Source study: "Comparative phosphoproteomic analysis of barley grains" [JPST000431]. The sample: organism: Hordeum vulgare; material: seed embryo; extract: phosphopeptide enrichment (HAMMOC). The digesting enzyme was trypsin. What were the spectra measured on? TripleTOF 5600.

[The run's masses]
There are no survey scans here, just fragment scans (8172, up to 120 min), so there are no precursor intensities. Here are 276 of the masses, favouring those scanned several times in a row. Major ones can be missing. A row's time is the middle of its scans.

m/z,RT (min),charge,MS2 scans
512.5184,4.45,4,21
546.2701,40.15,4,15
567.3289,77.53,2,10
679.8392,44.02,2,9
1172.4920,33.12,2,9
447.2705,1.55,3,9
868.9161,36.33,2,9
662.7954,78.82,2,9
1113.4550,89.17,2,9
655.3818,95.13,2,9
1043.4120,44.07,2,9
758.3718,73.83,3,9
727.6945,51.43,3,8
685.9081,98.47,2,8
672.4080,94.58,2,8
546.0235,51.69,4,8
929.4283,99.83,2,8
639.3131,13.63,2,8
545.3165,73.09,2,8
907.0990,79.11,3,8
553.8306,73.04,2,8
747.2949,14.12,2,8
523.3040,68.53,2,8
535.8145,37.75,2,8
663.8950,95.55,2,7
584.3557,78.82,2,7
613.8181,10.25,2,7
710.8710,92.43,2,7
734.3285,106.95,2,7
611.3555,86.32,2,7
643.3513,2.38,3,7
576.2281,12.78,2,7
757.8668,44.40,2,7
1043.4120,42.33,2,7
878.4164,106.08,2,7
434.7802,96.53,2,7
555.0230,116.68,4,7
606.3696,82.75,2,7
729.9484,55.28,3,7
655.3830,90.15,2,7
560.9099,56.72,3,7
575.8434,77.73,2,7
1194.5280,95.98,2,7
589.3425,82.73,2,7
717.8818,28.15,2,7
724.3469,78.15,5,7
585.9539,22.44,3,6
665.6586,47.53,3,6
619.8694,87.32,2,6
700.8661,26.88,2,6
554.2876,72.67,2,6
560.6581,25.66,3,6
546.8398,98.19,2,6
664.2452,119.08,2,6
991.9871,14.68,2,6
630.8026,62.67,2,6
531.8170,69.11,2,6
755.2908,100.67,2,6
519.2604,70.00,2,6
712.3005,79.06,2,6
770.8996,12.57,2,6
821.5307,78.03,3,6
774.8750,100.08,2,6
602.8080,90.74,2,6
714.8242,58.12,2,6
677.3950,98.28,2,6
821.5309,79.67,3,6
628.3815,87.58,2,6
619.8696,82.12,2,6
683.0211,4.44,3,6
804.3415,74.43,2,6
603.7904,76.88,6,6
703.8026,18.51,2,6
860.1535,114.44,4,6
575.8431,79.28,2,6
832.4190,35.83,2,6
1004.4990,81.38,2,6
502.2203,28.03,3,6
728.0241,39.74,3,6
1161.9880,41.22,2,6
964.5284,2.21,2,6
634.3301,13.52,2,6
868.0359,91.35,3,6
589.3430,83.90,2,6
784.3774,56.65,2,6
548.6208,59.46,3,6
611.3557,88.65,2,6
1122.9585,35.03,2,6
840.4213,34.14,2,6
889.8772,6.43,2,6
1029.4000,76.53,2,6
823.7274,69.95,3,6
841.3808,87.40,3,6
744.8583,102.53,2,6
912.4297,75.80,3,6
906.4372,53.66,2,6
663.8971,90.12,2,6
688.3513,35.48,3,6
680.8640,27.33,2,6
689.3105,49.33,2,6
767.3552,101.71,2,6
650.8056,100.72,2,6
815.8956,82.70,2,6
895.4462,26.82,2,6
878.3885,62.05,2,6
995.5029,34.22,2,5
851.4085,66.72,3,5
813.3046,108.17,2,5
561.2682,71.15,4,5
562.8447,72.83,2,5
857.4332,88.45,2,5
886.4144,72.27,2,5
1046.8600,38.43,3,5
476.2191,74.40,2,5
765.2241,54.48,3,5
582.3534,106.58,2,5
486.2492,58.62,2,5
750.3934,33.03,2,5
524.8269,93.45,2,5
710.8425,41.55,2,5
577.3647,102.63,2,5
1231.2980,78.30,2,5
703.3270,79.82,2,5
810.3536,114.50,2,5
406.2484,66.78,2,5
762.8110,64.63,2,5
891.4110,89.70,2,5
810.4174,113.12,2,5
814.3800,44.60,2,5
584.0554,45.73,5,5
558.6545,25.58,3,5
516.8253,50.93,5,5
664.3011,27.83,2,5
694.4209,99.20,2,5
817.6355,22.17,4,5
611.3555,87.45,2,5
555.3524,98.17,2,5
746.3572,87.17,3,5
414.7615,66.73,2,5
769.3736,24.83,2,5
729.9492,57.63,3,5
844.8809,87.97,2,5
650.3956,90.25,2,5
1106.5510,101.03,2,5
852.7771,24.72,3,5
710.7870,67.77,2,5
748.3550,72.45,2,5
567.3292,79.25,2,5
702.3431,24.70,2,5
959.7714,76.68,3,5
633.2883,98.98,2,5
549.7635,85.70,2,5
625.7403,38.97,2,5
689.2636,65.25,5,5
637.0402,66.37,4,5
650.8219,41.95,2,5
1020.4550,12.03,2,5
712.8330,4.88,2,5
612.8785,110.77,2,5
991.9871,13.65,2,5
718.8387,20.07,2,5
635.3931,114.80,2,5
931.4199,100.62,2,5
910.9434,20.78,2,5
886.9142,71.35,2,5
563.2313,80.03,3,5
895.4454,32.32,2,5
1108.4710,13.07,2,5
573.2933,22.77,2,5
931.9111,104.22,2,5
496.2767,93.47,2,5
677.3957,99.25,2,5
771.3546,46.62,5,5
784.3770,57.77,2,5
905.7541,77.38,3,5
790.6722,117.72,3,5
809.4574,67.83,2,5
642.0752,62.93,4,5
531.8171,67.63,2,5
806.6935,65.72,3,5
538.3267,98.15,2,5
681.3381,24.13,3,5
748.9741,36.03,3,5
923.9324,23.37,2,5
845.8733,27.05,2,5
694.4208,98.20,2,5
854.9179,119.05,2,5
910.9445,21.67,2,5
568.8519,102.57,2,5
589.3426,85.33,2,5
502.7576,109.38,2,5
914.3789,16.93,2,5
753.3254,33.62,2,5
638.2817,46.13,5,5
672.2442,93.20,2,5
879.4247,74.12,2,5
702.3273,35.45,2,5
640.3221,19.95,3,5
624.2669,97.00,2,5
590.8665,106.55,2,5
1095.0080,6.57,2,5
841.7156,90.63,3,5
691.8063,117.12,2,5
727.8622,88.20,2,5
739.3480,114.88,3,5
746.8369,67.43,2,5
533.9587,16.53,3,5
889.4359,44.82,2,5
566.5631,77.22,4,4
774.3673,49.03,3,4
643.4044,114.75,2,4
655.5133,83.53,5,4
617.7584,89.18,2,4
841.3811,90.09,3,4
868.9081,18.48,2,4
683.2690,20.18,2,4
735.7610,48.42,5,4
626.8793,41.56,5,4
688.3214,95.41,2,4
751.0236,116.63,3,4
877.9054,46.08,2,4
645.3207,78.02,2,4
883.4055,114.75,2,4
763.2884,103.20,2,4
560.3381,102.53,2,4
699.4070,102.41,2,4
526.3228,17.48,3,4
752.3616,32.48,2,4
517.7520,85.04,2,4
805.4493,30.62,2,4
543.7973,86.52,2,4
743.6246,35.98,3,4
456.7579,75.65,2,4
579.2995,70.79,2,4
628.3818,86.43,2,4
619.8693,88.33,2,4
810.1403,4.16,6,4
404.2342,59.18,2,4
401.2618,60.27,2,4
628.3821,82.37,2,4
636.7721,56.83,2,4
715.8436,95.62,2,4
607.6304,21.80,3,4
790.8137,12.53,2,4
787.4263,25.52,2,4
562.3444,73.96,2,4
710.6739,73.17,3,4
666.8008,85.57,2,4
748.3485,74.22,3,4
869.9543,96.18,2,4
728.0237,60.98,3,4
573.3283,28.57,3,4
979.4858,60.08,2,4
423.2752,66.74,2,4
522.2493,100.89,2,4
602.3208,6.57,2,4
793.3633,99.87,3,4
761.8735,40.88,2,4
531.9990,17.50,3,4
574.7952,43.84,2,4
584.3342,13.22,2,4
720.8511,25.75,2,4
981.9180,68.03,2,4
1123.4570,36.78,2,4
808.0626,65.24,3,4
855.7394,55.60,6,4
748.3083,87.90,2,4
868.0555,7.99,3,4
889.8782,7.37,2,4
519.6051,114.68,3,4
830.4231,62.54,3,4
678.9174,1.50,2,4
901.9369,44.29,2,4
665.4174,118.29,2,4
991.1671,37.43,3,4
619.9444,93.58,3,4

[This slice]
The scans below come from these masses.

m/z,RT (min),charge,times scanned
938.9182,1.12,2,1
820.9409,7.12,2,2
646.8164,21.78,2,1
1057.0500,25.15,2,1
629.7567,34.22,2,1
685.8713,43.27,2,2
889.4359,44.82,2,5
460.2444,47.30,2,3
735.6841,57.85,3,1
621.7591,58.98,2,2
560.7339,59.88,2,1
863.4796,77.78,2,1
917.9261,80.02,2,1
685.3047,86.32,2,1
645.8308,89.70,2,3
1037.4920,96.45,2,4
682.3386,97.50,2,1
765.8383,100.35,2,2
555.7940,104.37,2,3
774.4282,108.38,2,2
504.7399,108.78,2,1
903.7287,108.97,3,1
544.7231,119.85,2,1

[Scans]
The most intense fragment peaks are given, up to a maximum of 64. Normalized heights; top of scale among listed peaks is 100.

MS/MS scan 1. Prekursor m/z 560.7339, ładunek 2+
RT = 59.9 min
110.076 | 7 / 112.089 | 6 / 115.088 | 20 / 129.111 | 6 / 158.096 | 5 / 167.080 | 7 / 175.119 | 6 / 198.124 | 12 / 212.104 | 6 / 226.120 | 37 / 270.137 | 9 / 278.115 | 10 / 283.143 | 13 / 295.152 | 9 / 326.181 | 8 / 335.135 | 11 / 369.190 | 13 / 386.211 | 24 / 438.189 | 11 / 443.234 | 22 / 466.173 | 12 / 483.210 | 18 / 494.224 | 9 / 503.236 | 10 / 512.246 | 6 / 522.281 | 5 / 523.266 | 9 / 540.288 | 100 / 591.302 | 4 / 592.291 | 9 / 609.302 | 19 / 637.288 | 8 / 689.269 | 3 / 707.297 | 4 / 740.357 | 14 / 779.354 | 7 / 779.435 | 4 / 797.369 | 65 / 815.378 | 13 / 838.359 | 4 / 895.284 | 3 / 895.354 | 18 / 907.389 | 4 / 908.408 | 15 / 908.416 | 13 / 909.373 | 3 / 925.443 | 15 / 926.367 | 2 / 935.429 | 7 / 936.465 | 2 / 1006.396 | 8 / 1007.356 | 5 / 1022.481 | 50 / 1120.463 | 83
Call: PQGMS[Phospho]PGPGGR 99%
Marked peaks: imm R-NH3 at 112.089; y1 at 175.119; a2 at 198.124; internal GPG at 212.104; b2 at 226.120; b3 at 283.143; y4-NH3 at 369.190; y4 at 386.211; y5 at 443.234; b5-H3PO4 at 483.210; y6-NH3 at 523.266; y6 at 540.288; y7-H3PO4 at 609.302; b7-H3PO4 at 637.288; y7-H2O at 689.269; y7 at 707.297; y8-H3PO4 at 740.357; y9-H3PO4 at 797.369; y9 at 895.354; y10-H3PO4 at 925.443; y10-NH3 at 1006.396; parent at 1120.463

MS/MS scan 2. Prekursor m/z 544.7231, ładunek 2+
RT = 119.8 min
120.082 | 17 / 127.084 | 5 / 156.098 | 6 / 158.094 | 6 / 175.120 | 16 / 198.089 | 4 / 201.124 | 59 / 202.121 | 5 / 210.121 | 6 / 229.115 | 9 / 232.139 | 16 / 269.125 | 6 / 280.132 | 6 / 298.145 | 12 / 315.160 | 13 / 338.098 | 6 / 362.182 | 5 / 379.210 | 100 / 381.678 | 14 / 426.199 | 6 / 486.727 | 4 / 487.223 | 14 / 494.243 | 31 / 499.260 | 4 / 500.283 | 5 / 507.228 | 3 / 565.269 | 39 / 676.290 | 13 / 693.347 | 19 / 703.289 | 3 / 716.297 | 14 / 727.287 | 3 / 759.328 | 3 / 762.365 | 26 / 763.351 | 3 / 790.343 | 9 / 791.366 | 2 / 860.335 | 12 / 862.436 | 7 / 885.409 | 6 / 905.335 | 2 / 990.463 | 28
Call: DLS[Phospho]QADFGR 99%
Marked peaks: imm F at 120.082; y1-NH3 at 158.094; y1 at 175.120; a2 at 201.124; b2 at 229.115; y2 at 232.139; b3-H3PO4 at 298.145; y3-NH3 at 362.182; y3 at 379.210; y7-H3PO4++ at 381.678; b4-H3PO4 at 426.199; y4 at 494.243; y5 at 565.269; b7-H3PO4 at 759.328; y7-H3PO4 at 762.365; y7 at 860.335

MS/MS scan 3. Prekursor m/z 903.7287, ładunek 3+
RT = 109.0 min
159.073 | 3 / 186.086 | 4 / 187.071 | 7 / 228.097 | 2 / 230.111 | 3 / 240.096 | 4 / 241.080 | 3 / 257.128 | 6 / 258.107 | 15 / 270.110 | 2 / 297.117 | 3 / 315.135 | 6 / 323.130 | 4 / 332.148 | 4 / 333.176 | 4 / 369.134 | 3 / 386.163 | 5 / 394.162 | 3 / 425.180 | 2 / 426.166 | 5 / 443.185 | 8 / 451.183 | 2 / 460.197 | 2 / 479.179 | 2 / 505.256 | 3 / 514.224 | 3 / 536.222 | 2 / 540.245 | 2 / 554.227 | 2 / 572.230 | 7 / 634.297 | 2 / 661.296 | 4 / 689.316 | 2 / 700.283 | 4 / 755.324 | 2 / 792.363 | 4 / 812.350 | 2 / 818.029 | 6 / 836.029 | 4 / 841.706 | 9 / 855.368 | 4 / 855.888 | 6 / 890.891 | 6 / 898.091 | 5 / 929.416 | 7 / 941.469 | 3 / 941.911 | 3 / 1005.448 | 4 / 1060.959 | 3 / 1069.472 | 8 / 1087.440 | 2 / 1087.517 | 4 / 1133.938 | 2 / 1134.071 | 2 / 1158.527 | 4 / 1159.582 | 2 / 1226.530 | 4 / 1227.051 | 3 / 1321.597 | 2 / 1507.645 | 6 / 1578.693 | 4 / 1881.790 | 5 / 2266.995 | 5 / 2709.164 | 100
Call: DAAGQQ[Deamidated]QQTAMAGEYAGTHGTEATGEK 95%
Marked peaks: a2 at 159.073; internal GQ at 186.086; b2 at 187.071; a3 at 230.111; b3-H2O at 240.096; b3 at 258.107; b4-H2O at 297.117; b4 at 315.135; y3 at 333.176; internal QQ[Deamidated]Q at 386.163; b5-H2O at 425.180; b5-NH3 at 426.166; b5 at 443.185; y5 at 505.256; internal QQ[Deamidated]QQ at 514.224; b6-H2O at 554.227; b6 at 572.230; y6 at 634.297; y13++ at 661.296; b7 at 700.283; y8 at 792.363; y25+++ at 841.706; y17++ at 855.368; y18++ at 890.891; y9 at 929.416; y20++ at 1005.448; y21-NH3++ at 1060.959; y21++ at 1069.472; y11 at 1087.517; y12 at 1158.527; y24++ at 1226.530; y13 at 1321.597; y15 at 1507.645; y16 at 1578.693; y19 at 1881.790; y22 at 2266.995; parent at 2709.164

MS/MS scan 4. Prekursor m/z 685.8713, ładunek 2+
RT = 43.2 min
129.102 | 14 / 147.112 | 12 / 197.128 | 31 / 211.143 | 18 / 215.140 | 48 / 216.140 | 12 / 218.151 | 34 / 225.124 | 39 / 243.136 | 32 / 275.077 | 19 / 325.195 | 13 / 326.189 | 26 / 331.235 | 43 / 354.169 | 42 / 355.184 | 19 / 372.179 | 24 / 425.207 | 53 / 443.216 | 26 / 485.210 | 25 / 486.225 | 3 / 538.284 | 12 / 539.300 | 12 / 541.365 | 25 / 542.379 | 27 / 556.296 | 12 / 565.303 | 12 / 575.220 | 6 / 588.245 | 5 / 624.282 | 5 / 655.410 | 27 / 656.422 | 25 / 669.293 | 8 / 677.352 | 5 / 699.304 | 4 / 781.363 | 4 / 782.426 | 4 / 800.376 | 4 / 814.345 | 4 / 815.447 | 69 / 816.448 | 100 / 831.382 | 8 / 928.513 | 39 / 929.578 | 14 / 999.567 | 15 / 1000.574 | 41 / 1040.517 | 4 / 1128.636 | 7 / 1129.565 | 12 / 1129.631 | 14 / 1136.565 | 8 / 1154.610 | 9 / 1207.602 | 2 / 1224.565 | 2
Call: ELEALC[Carbamidomethyl]NPIIAK 99%
Marked peaks: y1-H2O at 129.102; y1 at 147.112; internal PI at 211.143; a2 at 215.140; y2 at 218.151; b2-H2O at 225.124; b2 at 243.136; y3 at 331.235; b3-H2O at 354.169; b3 at 372.179; b4-H2O at 425.207; b4 at 443.216; b5-H2O at 538.284; y5 at 541.365; b5 at 556.296; y6 at 655.410; parent-NH3++ at 677.352; y7 at 815.447; y8 at 928.513; y9 at 999.567; b9 at 1040.517; b10-NH3 at 1136.565; b11-NH3 at 1207.602

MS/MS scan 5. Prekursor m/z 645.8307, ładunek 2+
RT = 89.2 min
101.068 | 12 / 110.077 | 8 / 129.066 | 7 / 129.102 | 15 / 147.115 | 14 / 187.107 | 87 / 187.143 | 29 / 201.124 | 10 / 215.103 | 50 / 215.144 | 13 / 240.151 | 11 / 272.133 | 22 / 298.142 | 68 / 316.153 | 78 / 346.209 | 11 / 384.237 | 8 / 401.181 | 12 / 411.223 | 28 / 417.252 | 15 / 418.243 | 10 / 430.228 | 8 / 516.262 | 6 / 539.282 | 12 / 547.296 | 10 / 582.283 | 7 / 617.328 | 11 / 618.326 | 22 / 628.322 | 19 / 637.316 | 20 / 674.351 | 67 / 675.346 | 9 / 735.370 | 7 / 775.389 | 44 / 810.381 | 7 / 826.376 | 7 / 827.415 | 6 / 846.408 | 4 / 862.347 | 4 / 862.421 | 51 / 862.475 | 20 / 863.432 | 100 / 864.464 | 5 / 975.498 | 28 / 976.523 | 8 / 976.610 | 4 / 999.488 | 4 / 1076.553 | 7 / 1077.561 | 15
Call: DVTLSTGAQ[Deamidated]AAQK 95%
Marked peaks: internal GA at 129.066; y1-H2O at 129.102; y1 at 147.115; a2 at 187.107; internal VT at 201.124; b2 at 215.103; b3-H2O at 298.142; b3 at 316.153; y3 at 346.209; b4-H2O at 411.223; y4 at 417.252; b5 at 516.262; y6 at 617.328; parent-NH3++ at 637.316; y7 at 674.351; y8 at 775.389; y9 at 862.421; y10 at 975.498; y11 at 1076.553

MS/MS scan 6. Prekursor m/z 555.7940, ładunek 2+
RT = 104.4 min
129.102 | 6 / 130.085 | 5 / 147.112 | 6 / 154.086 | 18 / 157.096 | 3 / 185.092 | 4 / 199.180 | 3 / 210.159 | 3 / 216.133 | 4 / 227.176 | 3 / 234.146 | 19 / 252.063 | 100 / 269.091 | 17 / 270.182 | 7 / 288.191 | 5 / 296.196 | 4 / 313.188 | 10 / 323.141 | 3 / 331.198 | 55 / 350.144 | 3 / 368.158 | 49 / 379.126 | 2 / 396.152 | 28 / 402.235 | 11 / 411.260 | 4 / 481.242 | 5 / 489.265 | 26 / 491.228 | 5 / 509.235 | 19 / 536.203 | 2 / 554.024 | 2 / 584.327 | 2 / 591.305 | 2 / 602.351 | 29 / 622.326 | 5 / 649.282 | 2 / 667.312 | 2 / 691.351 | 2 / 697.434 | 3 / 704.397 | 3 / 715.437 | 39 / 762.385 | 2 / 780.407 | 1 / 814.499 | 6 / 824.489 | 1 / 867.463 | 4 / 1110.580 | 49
Call: LYRVSC[Carbamidomethyl]PSK with an M+1 precursor 80%; else other 20%
Marked peaks: y1-H2O at 129.102; y1-NH3 at 130.085; y1 at 147.112; y2-H2O at 216.133; y2 at 234.146; y3-H2O at 313.188; y3 at 331.198; y4 at 491.228

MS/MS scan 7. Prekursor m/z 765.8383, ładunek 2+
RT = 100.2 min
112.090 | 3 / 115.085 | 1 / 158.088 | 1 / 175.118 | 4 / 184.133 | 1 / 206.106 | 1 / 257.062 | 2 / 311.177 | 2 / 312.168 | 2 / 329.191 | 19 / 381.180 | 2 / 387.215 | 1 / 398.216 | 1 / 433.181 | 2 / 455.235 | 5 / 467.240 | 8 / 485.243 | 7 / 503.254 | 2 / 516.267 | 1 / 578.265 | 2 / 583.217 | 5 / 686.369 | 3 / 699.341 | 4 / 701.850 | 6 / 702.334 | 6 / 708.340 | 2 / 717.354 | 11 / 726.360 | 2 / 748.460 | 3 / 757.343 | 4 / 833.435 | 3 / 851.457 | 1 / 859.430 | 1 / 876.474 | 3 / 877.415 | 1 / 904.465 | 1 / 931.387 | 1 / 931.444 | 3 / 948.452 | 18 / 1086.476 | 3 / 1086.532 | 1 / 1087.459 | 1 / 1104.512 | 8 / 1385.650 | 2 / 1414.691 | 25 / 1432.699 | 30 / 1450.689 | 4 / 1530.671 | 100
Call: RGGGSTLGFDSS[Phospho]PGR 85%; else other 15%
Marked peaks: y1 at 175.118; y3-NH3 at 312.168; y3 at 329.191; y4-H3PO4 at 398.216; y5-H3PO4 at 485.243; y5 at 583.217; b8 at 686.369; b9 at 833.435; b10-NH3 at 931.444; b10 at 948.452; b12-H3PO4 at 1104.512; parent at 1530.671

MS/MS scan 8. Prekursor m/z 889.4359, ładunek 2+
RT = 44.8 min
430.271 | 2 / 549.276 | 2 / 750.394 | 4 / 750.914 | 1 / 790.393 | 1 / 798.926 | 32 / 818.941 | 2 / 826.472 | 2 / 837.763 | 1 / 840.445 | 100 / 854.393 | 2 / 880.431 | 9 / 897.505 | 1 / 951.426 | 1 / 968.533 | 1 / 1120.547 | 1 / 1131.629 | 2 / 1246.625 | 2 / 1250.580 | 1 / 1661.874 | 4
Call: T[Phospho]PPRDYAAPLGELAAR 99%
Marked peaks: y4 at 430.271; b5-H3PO4 at 549.276; y14++ at 750.394; y15-NH3++ at 790.393; y15++ at 798.926; y8 at 826.472; parent-H3PO4++ at 840.445; b8-H3PO4 at 854.393; parent-H2O++ at 880.431; y9 at 897.505; y10 at 968.533; y11 at 1131.629; y12 at 1246.625; b12-H3PO4 at 1250.580

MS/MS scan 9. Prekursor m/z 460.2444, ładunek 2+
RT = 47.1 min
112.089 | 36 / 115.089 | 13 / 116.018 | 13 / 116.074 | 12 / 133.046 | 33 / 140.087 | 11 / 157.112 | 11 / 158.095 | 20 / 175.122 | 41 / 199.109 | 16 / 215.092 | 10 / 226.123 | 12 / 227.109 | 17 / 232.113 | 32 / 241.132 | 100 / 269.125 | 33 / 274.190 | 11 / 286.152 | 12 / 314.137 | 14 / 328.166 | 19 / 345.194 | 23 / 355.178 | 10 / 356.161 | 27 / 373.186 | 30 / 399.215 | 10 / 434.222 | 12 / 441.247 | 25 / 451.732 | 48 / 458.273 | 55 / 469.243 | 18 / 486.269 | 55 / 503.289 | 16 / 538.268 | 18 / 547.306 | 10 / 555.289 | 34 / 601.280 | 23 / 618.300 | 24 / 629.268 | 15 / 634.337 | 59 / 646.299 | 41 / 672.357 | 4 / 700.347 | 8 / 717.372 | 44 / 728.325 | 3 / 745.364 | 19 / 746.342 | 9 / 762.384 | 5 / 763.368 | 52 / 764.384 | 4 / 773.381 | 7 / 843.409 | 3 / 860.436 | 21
Call: RESLC[Carbamidomethyl]VR 99%
Marked peaks: imm R-NH3 at 112.089; y1-NH3 at 158.095; y1 at 175.122; b2-NH3 at 269.125; y2 at 274.190; b2 at 286.152; a3 at 345.194; b3-H2O at 355.178; b3-NH3 at 356.161; b3 at 373.186; y3 at 434.222; parent-NH3++ at 451.732; a4 at 458.273; b4-NH3 at 469.243; b4 at 486.269; y4 at 547.306; b5-NH3 at 629.268; y5 at 634.337; b5 at 646.299; a6 at 717.372; b6 at 745.364; y6-NH3 at 746.342; y6 at 763.368

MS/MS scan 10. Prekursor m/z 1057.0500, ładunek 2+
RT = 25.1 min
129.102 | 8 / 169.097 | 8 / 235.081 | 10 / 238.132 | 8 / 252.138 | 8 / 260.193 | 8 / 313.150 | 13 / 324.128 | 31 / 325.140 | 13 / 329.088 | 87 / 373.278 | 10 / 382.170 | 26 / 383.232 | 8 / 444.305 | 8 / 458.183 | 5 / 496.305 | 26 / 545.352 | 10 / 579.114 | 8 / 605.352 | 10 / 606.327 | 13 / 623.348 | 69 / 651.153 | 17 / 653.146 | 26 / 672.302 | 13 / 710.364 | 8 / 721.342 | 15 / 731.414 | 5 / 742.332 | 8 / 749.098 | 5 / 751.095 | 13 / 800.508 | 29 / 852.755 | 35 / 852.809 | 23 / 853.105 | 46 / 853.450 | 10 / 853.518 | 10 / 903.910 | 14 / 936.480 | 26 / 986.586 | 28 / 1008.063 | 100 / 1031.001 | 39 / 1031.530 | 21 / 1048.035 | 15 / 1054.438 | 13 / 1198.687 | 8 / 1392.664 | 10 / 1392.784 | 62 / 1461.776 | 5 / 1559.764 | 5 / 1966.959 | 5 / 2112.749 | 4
Call: KLPSQS[Phospho]PPPDSVPASTALIK 80%; else KLPS[Phospho]QSPPPDSVPASTALIK 5%
The site of the modification is ambiguous.
Marked peaks (first sequence): y1-H2O at 129.102; y2 at 260.193; internal PSQ at 313.150; y3 at 373.278; b6-H3PO4 at 623.348; b6 at 721.342; y15-H3PO4++ at 731.414; y10 at 986.586; parent-H3PO4++ at 1008.063; parent-H2O++ at 1048.035; y12 at 1198.687; b13-H2O at 1392.664; y14 at 1392.784; y15-H3PO4 at 1461.776; y15 at 1559.764; b19 at 1966.959

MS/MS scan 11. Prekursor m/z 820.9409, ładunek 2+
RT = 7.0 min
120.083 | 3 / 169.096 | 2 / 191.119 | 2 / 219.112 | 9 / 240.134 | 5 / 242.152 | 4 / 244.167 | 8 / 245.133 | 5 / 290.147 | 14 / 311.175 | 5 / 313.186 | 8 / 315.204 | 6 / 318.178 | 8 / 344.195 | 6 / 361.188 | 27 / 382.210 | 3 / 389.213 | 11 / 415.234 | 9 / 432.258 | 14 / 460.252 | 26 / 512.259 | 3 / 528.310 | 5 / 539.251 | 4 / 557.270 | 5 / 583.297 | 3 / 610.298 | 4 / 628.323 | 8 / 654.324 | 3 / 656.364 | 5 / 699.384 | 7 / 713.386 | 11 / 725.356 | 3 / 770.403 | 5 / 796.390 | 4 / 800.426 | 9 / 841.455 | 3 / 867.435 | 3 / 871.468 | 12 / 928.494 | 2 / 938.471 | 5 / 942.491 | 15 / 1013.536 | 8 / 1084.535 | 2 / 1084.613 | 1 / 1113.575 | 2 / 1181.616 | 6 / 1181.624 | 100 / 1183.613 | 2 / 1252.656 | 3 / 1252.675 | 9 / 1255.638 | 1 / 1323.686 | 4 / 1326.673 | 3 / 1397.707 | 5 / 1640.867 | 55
Call: FAVAAPAAAASGGAAAAAPK 99%
Marked peaks: imm F at 120.083; internal AP at 169.096; a2 at 191.119; b2 at 219.112; internal AAP at 240.134; y2 at 244.167; internal AVAA at 313.186; y3 at 315.204; b3 at 318.178; internal PAAAA at 382.210; b4 at 389.213; a5 at 432.258; b5 at 460.252; y6 at 528.310; y8 at 656.364; b8 at 699.384; y9 at 713.386; y10 at 800.426; b10 at 841.455; y11 at 871.468; b11 at 928.494; y12 at 942.491; y13 at 1013.536; b14 at 1113.575; y15 at 1181.624; y16 at 1252.656; b16 at 1255.638; y17 at 1323.686; b17 at 1326.673; b18 at 1397.707; parent at 1640.867

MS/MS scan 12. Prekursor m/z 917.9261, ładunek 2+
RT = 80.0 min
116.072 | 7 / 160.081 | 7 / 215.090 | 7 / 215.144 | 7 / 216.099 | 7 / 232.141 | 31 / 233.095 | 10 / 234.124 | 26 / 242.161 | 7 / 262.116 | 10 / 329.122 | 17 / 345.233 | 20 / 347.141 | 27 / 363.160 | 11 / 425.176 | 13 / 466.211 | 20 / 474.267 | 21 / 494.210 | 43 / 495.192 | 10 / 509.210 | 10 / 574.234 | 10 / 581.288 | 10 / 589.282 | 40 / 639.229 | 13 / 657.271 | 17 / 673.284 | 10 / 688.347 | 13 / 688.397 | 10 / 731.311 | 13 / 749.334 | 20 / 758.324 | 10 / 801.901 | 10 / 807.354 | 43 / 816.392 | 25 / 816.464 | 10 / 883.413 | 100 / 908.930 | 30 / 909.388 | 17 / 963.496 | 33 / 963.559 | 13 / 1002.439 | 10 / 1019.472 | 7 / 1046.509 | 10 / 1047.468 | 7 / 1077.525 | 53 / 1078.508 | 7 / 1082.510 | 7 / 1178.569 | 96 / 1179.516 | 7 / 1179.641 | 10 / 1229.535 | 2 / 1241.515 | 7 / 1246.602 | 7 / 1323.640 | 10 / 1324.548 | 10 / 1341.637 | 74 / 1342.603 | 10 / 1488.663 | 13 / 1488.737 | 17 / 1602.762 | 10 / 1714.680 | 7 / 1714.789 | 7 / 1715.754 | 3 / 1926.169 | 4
Call: MTNFYTNFQVDEIGR 99%
Marked peaks: internal TN at 216.099; y2 at 232.141; b2 at 233.095; b3-H2O at 329.122; b3 at 347.141; a4 at 466.211; y4 at 474.267; b4 at 494.210; y10-NH3++ at 581.288; y5 at 589.282; b5 at 657.271; b6 at 758.324; parent-H2O++ at 908.930; y8 at 963.496; y9 at 1077.525; y10 at 1178.569; b10-NH3 at 1229.535; y11-H2O at 1323.640; y11 at 1341.637; y12 at 1488.737; y13 at 1602.762

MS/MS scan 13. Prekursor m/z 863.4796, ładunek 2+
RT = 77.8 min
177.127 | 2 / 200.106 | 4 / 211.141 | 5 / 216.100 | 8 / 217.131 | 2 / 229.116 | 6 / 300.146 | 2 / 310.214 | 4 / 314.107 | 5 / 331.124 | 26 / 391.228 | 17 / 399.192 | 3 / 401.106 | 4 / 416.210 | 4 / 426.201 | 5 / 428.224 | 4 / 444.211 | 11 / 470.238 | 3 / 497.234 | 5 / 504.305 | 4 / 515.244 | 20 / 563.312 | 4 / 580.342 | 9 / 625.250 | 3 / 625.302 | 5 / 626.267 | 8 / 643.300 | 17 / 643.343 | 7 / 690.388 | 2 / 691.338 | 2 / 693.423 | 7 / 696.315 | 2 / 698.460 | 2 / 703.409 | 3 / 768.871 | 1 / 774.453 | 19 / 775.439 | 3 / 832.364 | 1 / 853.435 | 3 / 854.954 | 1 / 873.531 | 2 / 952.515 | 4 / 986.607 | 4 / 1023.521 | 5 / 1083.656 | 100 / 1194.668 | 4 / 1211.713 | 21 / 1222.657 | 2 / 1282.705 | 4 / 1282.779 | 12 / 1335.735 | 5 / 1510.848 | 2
Call: SQDLAQPLVAAQIPFK 99%
Marked peaks: b2 at 216.100; internal DL at 229.116; internal PLV at 310.214; b3 at 331.124; y3 at 391.228; a4 at 416.210; b4-H2O at 426.201; b4 at 444.211; b5-H2O at 497.234; b5 at 515.244; internal PLVAAQ at 580.342; b6-H2O at 625.302; b6-NH3 at 626.267; b6 at 643.300; y6 at 703.409; y7 at 774.453; b8 at 853.435; parent-NH3++ at 854.954; y8 at 873.531; b9 at 952.515; y9 at 986.607; y10 at 1083.656; y11-NH3 at 1194.668; y11 at 1211.713; b12 at 1222.657; b13 at 1335.735; y14 at 1510.848

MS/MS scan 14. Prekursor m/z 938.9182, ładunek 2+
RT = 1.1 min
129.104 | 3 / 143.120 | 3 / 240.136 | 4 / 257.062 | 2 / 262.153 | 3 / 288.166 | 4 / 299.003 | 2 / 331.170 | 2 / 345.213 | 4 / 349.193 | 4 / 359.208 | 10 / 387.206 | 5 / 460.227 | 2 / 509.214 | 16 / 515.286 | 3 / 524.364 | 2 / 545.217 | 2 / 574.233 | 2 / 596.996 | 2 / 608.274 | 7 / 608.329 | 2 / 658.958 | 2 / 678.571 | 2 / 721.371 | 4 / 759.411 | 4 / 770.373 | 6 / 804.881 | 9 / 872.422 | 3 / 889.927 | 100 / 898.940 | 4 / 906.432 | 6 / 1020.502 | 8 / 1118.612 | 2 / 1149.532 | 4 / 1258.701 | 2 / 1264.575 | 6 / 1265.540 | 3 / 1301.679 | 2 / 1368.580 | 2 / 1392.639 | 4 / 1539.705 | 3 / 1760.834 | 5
Call: AVS[Phospho]FKDENGQIVC[Carbamidomethyl]SSR 99%
Marked peaks: a2 at 143.120; b3-H3PO4 at 240.136; y2 at 262.153; y3-H2O at 331.170; b4-H3PO4 at 387.206; y4 at 509.214; y5 at 608.274; y6 at 721.371; y13++ at 770.373; y14-H3PO4++ at 804.881; parent-H3PO4++ at 889.927; y8 at 906.432; y9 at 1020.502; y10 at 1149.532; y11 at 1264.575; y12 at 1392.639; y13 at 1539.705

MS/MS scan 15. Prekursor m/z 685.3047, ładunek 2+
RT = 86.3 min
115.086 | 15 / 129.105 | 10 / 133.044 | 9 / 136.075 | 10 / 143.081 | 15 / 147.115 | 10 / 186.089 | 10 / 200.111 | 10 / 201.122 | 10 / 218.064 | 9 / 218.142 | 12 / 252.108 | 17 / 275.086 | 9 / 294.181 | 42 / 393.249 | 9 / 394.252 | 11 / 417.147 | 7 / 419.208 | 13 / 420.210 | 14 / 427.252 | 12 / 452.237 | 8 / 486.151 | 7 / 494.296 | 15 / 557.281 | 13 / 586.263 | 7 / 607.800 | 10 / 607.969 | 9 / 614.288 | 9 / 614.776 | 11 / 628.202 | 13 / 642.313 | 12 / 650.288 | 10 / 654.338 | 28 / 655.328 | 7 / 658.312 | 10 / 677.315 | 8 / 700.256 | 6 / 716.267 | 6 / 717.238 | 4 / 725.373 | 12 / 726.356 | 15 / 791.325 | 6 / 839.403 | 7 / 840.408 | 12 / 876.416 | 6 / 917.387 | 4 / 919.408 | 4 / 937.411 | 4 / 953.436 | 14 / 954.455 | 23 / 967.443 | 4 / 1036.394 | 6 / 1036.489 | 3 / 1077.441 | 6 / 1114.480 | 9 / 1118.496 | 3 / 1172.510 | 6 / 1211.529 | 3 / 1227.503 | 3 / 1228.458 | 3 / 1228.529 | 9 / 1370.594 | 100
Call: AAGGC[Carbamidomethyl]NNAC[Carbamidomethyl]TVFK 99%
Marked peaks: a2 at 115.086; imm C(cam) at 133.044; b2 at 143.081; y1 at 147.115; y2 at 294.181; y3 at 393.249; b5 at 417.147; y7++ at 420.210; y4 at 494.296; b7-NH3 at 628.202; y5 at 654.338; b8 at 716.267; y6 at 725.373; y7 at 839.403; y8 at 953.436; y11 at 1227.503

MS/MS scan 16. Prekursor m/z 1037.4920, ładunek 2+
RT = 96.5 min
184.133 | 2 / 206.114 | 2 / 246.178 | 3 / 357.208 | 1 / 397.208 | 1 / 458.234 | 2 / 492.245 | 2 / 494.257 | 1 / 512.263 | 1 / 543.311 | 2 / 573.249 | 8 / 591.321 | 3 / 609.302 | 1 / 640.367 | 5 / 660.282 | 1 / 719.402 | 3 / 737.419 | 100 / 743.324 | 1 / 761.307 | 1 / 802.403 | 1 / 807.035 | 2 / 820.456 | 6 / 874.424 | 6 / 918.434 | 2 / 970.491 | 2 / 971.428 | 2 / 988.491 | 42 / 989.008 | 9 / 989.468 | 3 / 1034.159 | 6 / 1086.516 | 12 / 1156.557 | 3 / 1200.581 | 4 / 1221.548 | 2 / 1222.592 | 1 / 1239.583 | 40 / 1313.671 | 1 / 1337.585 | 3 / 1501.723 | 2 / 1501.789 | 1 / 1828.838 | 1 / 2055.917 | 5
Call: KEEADSTINPAT[Phospho]PPPAEVK 99%
Marked peaks: y2 at 246.178; y3-H2O at 357.208; internal PAEV at 397.208; b4 at 458.234; internal PPPAE at 492.245; y5 at 543.311; b5 at 573.249; y6 at 640.367; b6 at 660.282; y7-H2O at 719.402; y7 at 737.419; b7-H2O at 743.324; y8-H3PO4 at 820.456; b8 at 874.424; y8 at 918.434; b9-NH3 at 971.428; parent-H3PO4++ at 988.491; y9 at 989.468; y10 at 1086.516; b11 at 1156.557; y11 at 1200.581; b12-H3PO4 at 1239.583; y12 at 1313.671; b12 at 1337.585; y14 at 1501.723

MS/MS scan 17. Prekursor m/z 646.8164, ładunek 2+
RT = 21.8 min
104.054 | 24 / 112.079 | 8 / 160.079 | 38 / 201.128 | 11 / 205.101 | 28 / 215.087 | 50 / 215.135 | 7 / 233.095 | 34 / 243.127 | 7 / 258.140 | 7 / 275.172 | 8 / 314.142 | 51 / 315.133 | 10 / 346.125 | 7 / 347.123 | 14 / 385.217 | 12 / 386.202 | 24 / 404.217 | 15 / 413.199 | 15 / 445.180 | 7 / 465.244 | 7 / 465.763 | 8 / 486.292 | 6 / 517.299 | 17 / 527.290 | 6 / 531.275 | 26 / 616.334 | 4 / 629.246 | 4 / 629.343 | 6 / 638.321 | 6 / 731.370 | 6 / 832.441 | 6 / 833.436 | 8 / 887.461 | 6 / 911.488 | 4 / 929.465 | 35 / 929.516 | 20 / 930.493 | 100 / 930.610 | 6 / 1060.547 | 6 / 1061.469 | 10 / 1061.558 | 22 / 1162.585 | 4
Call: MTMPTDVIEQK 99%
Marked peaks: imm M at 104.054; a2 at 205.101; b2-H2O at 215.087; b2 at 233.095; y2-NH3 at 258.140; y2 at 275.172; b3-H2O at 346.125; y3-H2O at 386.202; y3 at 404.217; internal MPTD at 445.180; y8++ at 465.244; y4 at 517.299; y7 at 832.441; y8-H2O at 911.488; y9 at 1060.547

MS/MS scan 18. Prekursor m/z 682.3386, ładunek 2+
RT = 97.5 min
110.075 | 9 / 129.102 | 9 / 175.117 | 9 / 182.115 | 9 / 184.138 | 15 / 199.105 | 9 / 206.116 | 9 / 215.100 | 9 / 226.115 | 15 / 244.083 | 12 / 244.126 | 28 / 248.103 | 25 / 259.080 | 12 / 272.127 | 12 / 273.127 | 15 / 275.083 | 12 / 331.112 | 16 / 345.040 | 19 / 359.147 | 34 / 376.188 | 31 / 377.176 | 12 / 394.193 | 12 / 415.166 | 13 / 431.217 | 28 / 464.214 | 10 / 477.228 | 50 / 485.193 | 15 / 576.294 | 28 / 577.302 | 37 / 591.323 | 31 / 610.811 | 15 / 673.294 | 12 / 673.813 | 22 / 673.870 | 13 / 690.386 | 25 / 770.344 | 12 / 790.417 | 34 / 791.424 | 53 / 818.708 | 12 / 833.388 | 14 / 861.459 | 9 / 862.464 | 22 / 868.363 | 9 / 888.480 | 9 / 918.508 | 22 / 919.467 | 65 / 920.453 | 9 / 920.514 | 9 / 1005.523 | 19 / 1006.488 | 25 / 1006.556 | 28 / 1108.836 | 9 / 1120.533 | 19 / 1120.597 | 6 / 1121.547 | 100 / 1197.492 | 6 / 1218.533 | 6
Call: SGVDSGATLVTGGDK 99%
Marked peaks: y1-H2O at 129.102; b3-H2O at 226.115; b3 at 244.126; b4 at 359.147; y4 at 376.188; y5 at 477.228; b6-H2O at 485.193; y6 at 576.294; parent-NH3++ at 673.813; y8 at 790.417; y9 at 861.459; y11 at 1005.523; y12 at 1120.533

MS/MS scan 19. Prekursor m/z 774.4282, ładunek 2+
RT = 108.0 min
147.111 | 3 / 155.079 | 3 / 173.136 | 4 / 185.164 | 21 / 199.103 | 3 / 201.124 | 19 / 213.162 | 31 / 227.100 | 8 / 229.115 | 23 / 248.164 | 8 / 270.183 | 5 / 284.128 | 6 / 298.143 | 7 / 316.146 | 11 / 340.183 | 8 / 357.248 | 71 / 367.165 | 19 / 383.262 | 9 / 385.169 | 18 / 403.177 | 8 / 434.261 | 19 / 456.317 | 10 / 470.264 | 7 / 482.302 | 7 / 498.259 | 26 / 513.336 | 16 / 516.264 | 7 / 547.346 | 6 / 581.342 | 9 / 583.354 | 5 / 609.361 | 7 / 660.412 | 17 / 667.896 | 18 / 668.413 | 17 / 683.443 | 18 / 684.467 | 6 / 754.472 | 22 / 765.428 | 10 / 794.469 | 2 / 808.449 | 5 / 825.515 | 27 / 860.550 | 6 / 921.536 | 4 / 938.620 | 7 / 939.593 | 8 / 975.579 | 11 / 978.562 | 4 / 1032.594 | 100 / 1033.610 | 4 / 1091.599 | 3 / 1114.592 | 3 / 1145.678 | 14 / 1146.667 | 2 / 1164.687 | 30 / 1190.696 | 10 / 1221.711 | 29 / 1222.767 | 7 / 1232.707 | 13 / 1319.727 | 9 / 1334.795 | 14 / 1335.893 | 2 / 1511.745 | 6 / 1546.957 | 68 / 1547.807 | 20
Call: DLSSIGDTVIISVTK 99%
Marked peaks: y1 at 147.111; a2 at 201.124; b2 at 229.115; y2 at 248.164; b3-H2O at 298.143; b3 at 316.146; b4-H2O at 385.169; b4 at 403.177; y4 at 434.261; b5-H2O at 498.259; b5 at 516.264; y5 at 547.346; parent-H2O++ at 765.428; y8 at 860.550; y9 at 975.579; y10 at 1032.594; b11 at 1114.592; y11 at 1145.678; y12 at 1232.707; y13 at 1319.727
Further peaks fit a co-eluting peptide: VILGPELAAGLGVPLK/2 at m/z 773.98, with y3 at 357.248; b4 at 383.262; y4 at 456.317; y5 at 513.336; b6 at 609.361; y7 at 683.443; y9 at 825.515; b10 at 921.536; y13 at 1221.711; y14 at 1334.795

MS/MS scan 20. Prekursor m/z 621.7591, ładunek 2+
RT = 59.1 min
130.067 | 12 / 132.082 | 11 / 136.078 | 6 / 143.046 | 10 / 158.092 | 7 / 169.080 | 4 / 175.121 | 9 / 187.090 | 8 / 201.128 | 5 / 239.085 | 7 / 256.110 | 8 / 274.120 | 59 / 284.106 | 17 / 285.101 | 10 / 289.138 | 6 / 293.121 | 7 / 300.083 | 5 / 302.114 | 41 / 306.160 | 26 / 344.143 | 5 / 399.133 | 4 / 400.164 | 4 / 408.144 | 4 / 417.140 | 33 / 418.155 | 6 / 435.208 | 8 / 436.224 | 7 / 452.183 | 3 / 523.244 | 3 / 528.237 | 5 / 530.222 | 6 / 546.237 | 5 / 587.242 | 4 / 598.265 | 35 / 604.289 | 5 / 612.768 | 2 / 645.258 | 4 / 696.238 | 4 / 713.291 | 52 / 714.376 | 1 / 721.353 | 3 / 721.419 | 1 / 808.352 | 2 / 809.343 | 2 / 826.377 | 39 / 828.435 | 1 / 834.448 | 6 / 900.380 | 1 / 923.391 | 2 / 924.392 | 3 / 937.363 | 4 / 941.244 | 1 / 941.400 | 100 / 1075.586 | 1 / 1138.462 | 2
Call: DWDLDYEMR 99%
Marked peaks: imm Y at 136.078; y1-NH3 at 158.092; y1 at 175.121; a2 at 274.120; b2-H2O at 284.106; y2-NH3 at 289.138; b2 at 302.114; y2 at 306.160; internal DLD at 344.143; b3-H2O at 399.133; b3 at 417.140; y3 at 435.208; b4 at 530.222; y4 at 598.265; b5 at 645.258; y5 at 713.291; y6-H2O at 808.352; y6-NH3 at 809.343; y6 at 826.377; y7-H2O at 923.391; y7-NH3 at 924.392; b7 at 937.363; y7 at 941.400

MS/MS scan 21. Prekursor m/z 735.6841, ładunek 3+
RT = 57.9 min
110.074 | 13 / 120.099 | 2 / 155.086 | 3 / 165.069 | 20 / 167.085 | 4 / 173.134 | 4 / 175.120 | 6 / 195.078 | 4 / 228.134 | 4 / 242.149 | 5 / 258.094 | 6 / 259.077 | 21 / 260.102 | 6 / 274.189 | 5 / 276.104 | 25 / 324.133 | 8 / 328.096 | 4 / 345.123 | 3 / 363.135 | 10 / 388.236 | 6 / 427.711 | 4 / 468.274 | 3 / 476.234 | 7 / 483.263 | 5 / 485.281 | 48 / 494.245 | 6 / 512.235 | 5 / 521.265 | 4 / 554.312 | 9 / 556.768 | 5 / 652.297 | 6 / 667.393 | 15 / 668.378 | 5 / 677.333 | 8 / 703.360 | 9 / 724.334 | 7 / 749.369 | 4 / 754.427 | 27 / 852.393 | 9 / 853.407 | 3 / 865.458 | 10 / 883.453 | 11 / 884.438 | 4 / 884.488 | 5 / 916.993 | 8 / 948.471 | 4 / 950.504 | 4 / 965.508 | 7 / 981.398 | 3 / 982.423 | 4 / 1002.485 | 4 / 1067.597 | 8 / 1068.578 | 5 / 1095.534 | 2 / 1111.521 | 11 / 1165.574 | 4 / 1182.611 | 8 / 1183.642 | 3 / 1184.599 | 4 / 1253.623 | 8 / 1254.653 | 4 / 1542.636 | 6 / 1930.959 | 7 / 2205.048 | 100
Call: M[Oxidation]QSLAGLHADALESLS[Phospho]PNVR 99%
Marked peaks: imm H at 110.074; y1 at 175.120; internal LAG at 242.149; b2-H2O at 258.094; b2-NH3 at 259.077; y2 at 274.189; b2 at 276.104; internal HAD at 324.133; b3-H2O at 345.123; b3 at 363.135; y3 at 388.236; b8++ at 427.711; y4 at 485.281; b10-NH3++ at 512.235; y5-H3PO4 at 554.312; y5 at 652.297; y6-H3PO4 at 667.393; b13++ at 677.333; y7-H3PO4 at 754.427; y7 at 852.393; y8-H3PO4 at 883.453; y10-H3PO4 at 1067.597; b11 at 1111.521; y10 at 1165.574; y11-H3PO4 at 1182.611; parent at 2205.048

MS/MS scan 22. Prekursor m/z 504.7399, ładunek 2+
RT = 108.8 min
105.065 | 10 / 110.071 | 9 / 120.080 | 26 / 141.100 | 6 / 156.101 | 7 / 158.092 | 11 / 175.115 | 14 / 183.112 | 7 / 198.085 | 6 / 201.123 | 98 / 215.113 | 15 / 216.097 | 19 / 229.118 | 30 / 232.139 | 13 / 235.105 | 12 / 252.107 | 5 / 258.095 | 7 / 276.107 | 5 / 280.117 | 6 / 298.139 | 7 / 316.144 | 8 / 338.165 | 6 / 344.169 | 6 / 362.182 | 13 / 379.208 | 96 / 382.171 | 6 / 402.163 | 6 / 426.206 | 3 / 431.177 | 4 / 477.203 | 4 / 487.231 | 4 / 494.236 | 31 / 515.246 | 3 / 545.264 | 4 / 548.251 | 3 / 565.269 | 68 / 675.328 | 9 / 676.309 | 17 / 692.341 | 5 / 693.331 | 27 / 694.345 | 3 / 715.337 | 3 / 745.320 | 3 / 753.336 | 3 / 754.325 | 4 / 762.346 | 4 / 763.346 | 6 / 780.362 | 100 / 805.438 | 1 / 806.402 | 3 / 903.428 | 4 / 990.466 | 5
Relative to scan 2, the neutral mass is about 79.97 Da lighter. The peaks in common include that scan's b2, y2, y3, y4 and y5. Moved by the same mass: that scan's y7 to 780.362.
Call: DLSQADFGR 99%
Marked peaks: imm F at 120.080; y1-NH3 at 158.092; a2 at 201.123; y2-NH3 at 215.113; internal SQ at 216.097; b2 at 229.118; y2 at 232.139; b3-H2O at 298.139; y6-H2O++ at 338.165; y3-NH3 at 362.182; y3 at 379.208; y7-NH3++ at 382.171; internal SQAD at 402.163; y4-NH3 at 477.203; y4 at 494.236; b5 at 515.246; y5-NH3 at 548.251; y5 at 565.269; y6-NH3 at 676.309; y6 at 693.331; y7-H2O at 762.346; y7 at 780.362

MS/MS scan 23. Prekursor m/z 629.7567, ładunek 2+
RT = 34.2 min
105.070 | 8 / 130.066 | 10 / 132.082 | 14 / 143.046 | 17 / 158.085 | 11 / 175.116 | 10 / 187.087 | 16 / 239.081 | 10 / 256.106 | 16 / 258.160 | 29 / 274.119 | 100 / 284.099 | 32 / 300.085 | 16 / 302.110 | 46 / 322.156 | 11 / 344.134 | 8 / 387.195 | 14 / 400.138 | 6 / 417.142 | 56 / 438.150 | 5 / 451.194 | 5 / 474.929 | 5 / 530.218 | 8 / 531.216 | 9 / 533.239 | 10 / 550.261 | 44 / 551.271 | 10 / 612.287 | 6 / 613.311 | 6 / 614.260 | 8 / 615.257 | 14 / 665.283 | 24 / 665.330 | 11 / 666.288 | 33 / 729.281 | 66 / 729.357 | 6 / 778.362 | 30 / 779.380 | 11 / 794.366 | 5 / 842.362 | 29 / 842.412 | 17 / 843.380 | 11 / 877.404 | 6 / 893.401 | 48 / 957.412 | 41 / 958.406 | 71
Against scan 20, the neutral mass is about 16.00 Da heavier. The peaks in common include that scan's b2, b3, b4 and y1. Moved by the same mass: scan 20's y2 to 322.156, y3 to 451.194, y4 to 614.260, y5 to 729.281, y6 to 842.362.
Call: DWDLDYEM[Oxidation]R 99%
Marked peaks: y1 at 175.116; a2 at 274.119; b2-H2O at 284.099; b2 at 302.110; y2 at 322.156; y3-CH4SO at 387.195; b3 at 417.142; y3 at 451.194; b4 at 530.218; y4-CH4SO at 550.261; y4 at 614.260; y5-CH4SO at 665.283; y5 at 729.281; y6-CH4SO at 778.362; y6 at 842.362; y7 at 957.412

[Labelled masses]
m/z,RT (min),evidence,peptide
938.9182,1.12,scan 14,AVS[Phospho]FKDENGQIVC[Carbamidomethyl]SSR
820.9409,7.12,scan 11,FAVAAPAAAASGGAAAAAPK
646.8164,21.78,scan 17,MTMPTDVIEQK
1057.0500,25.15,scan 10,KLPSQS[Phospho]PPPDSVPASTALIK (site uncertain)
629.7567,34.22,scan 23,DWDLDYEM[Oxidation]R
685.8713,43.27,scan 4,ELEALC[Carbamidomethyl]NPIIAK
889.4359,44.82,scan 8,T[Phospho]PPRDYAAPLGELAAR
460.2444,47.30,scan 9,RESLC[Carbamidomethyl]VR
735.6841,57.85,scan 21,M[Oxidation]QSLAGLHADALESLS[Phospho]PNVR
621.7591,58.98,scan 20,DWDLDYEMR
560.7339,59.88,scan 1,PQGMS[Phospho]PGPGGR
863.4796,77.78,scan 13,SQDLAQPLVAAQIPFK
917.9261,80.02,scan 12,MTNFYTNFQVDEIGR
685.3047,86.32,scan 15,AAGGC[Carbamidomethyl]NNAC[Carbamidomethyl]TVFK
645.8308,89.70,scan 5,DVTLSTGAQ[Deamidated]AAQK
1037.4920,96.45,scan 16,KEEADSTINPAT[Phospho]PPPAEVK
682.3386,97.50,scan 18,SGVDSGATLVTGGDK
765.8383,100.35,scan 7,RGGGSTLGFDSS[Phospho]PGR
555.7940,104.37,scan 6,LYRVSC[Carbamidomethyl]PSK with an M+1 precursor (uncertain)
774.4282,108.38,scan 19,DLSSIGDTVIISVTK
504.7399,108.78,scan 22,DLSQADFGR
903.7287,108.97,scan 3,DAAGQQ[Deamidated]QQTAMAGEYAGTHGTEATGEK
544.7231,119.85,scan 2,DLS[Phospho]QADFGR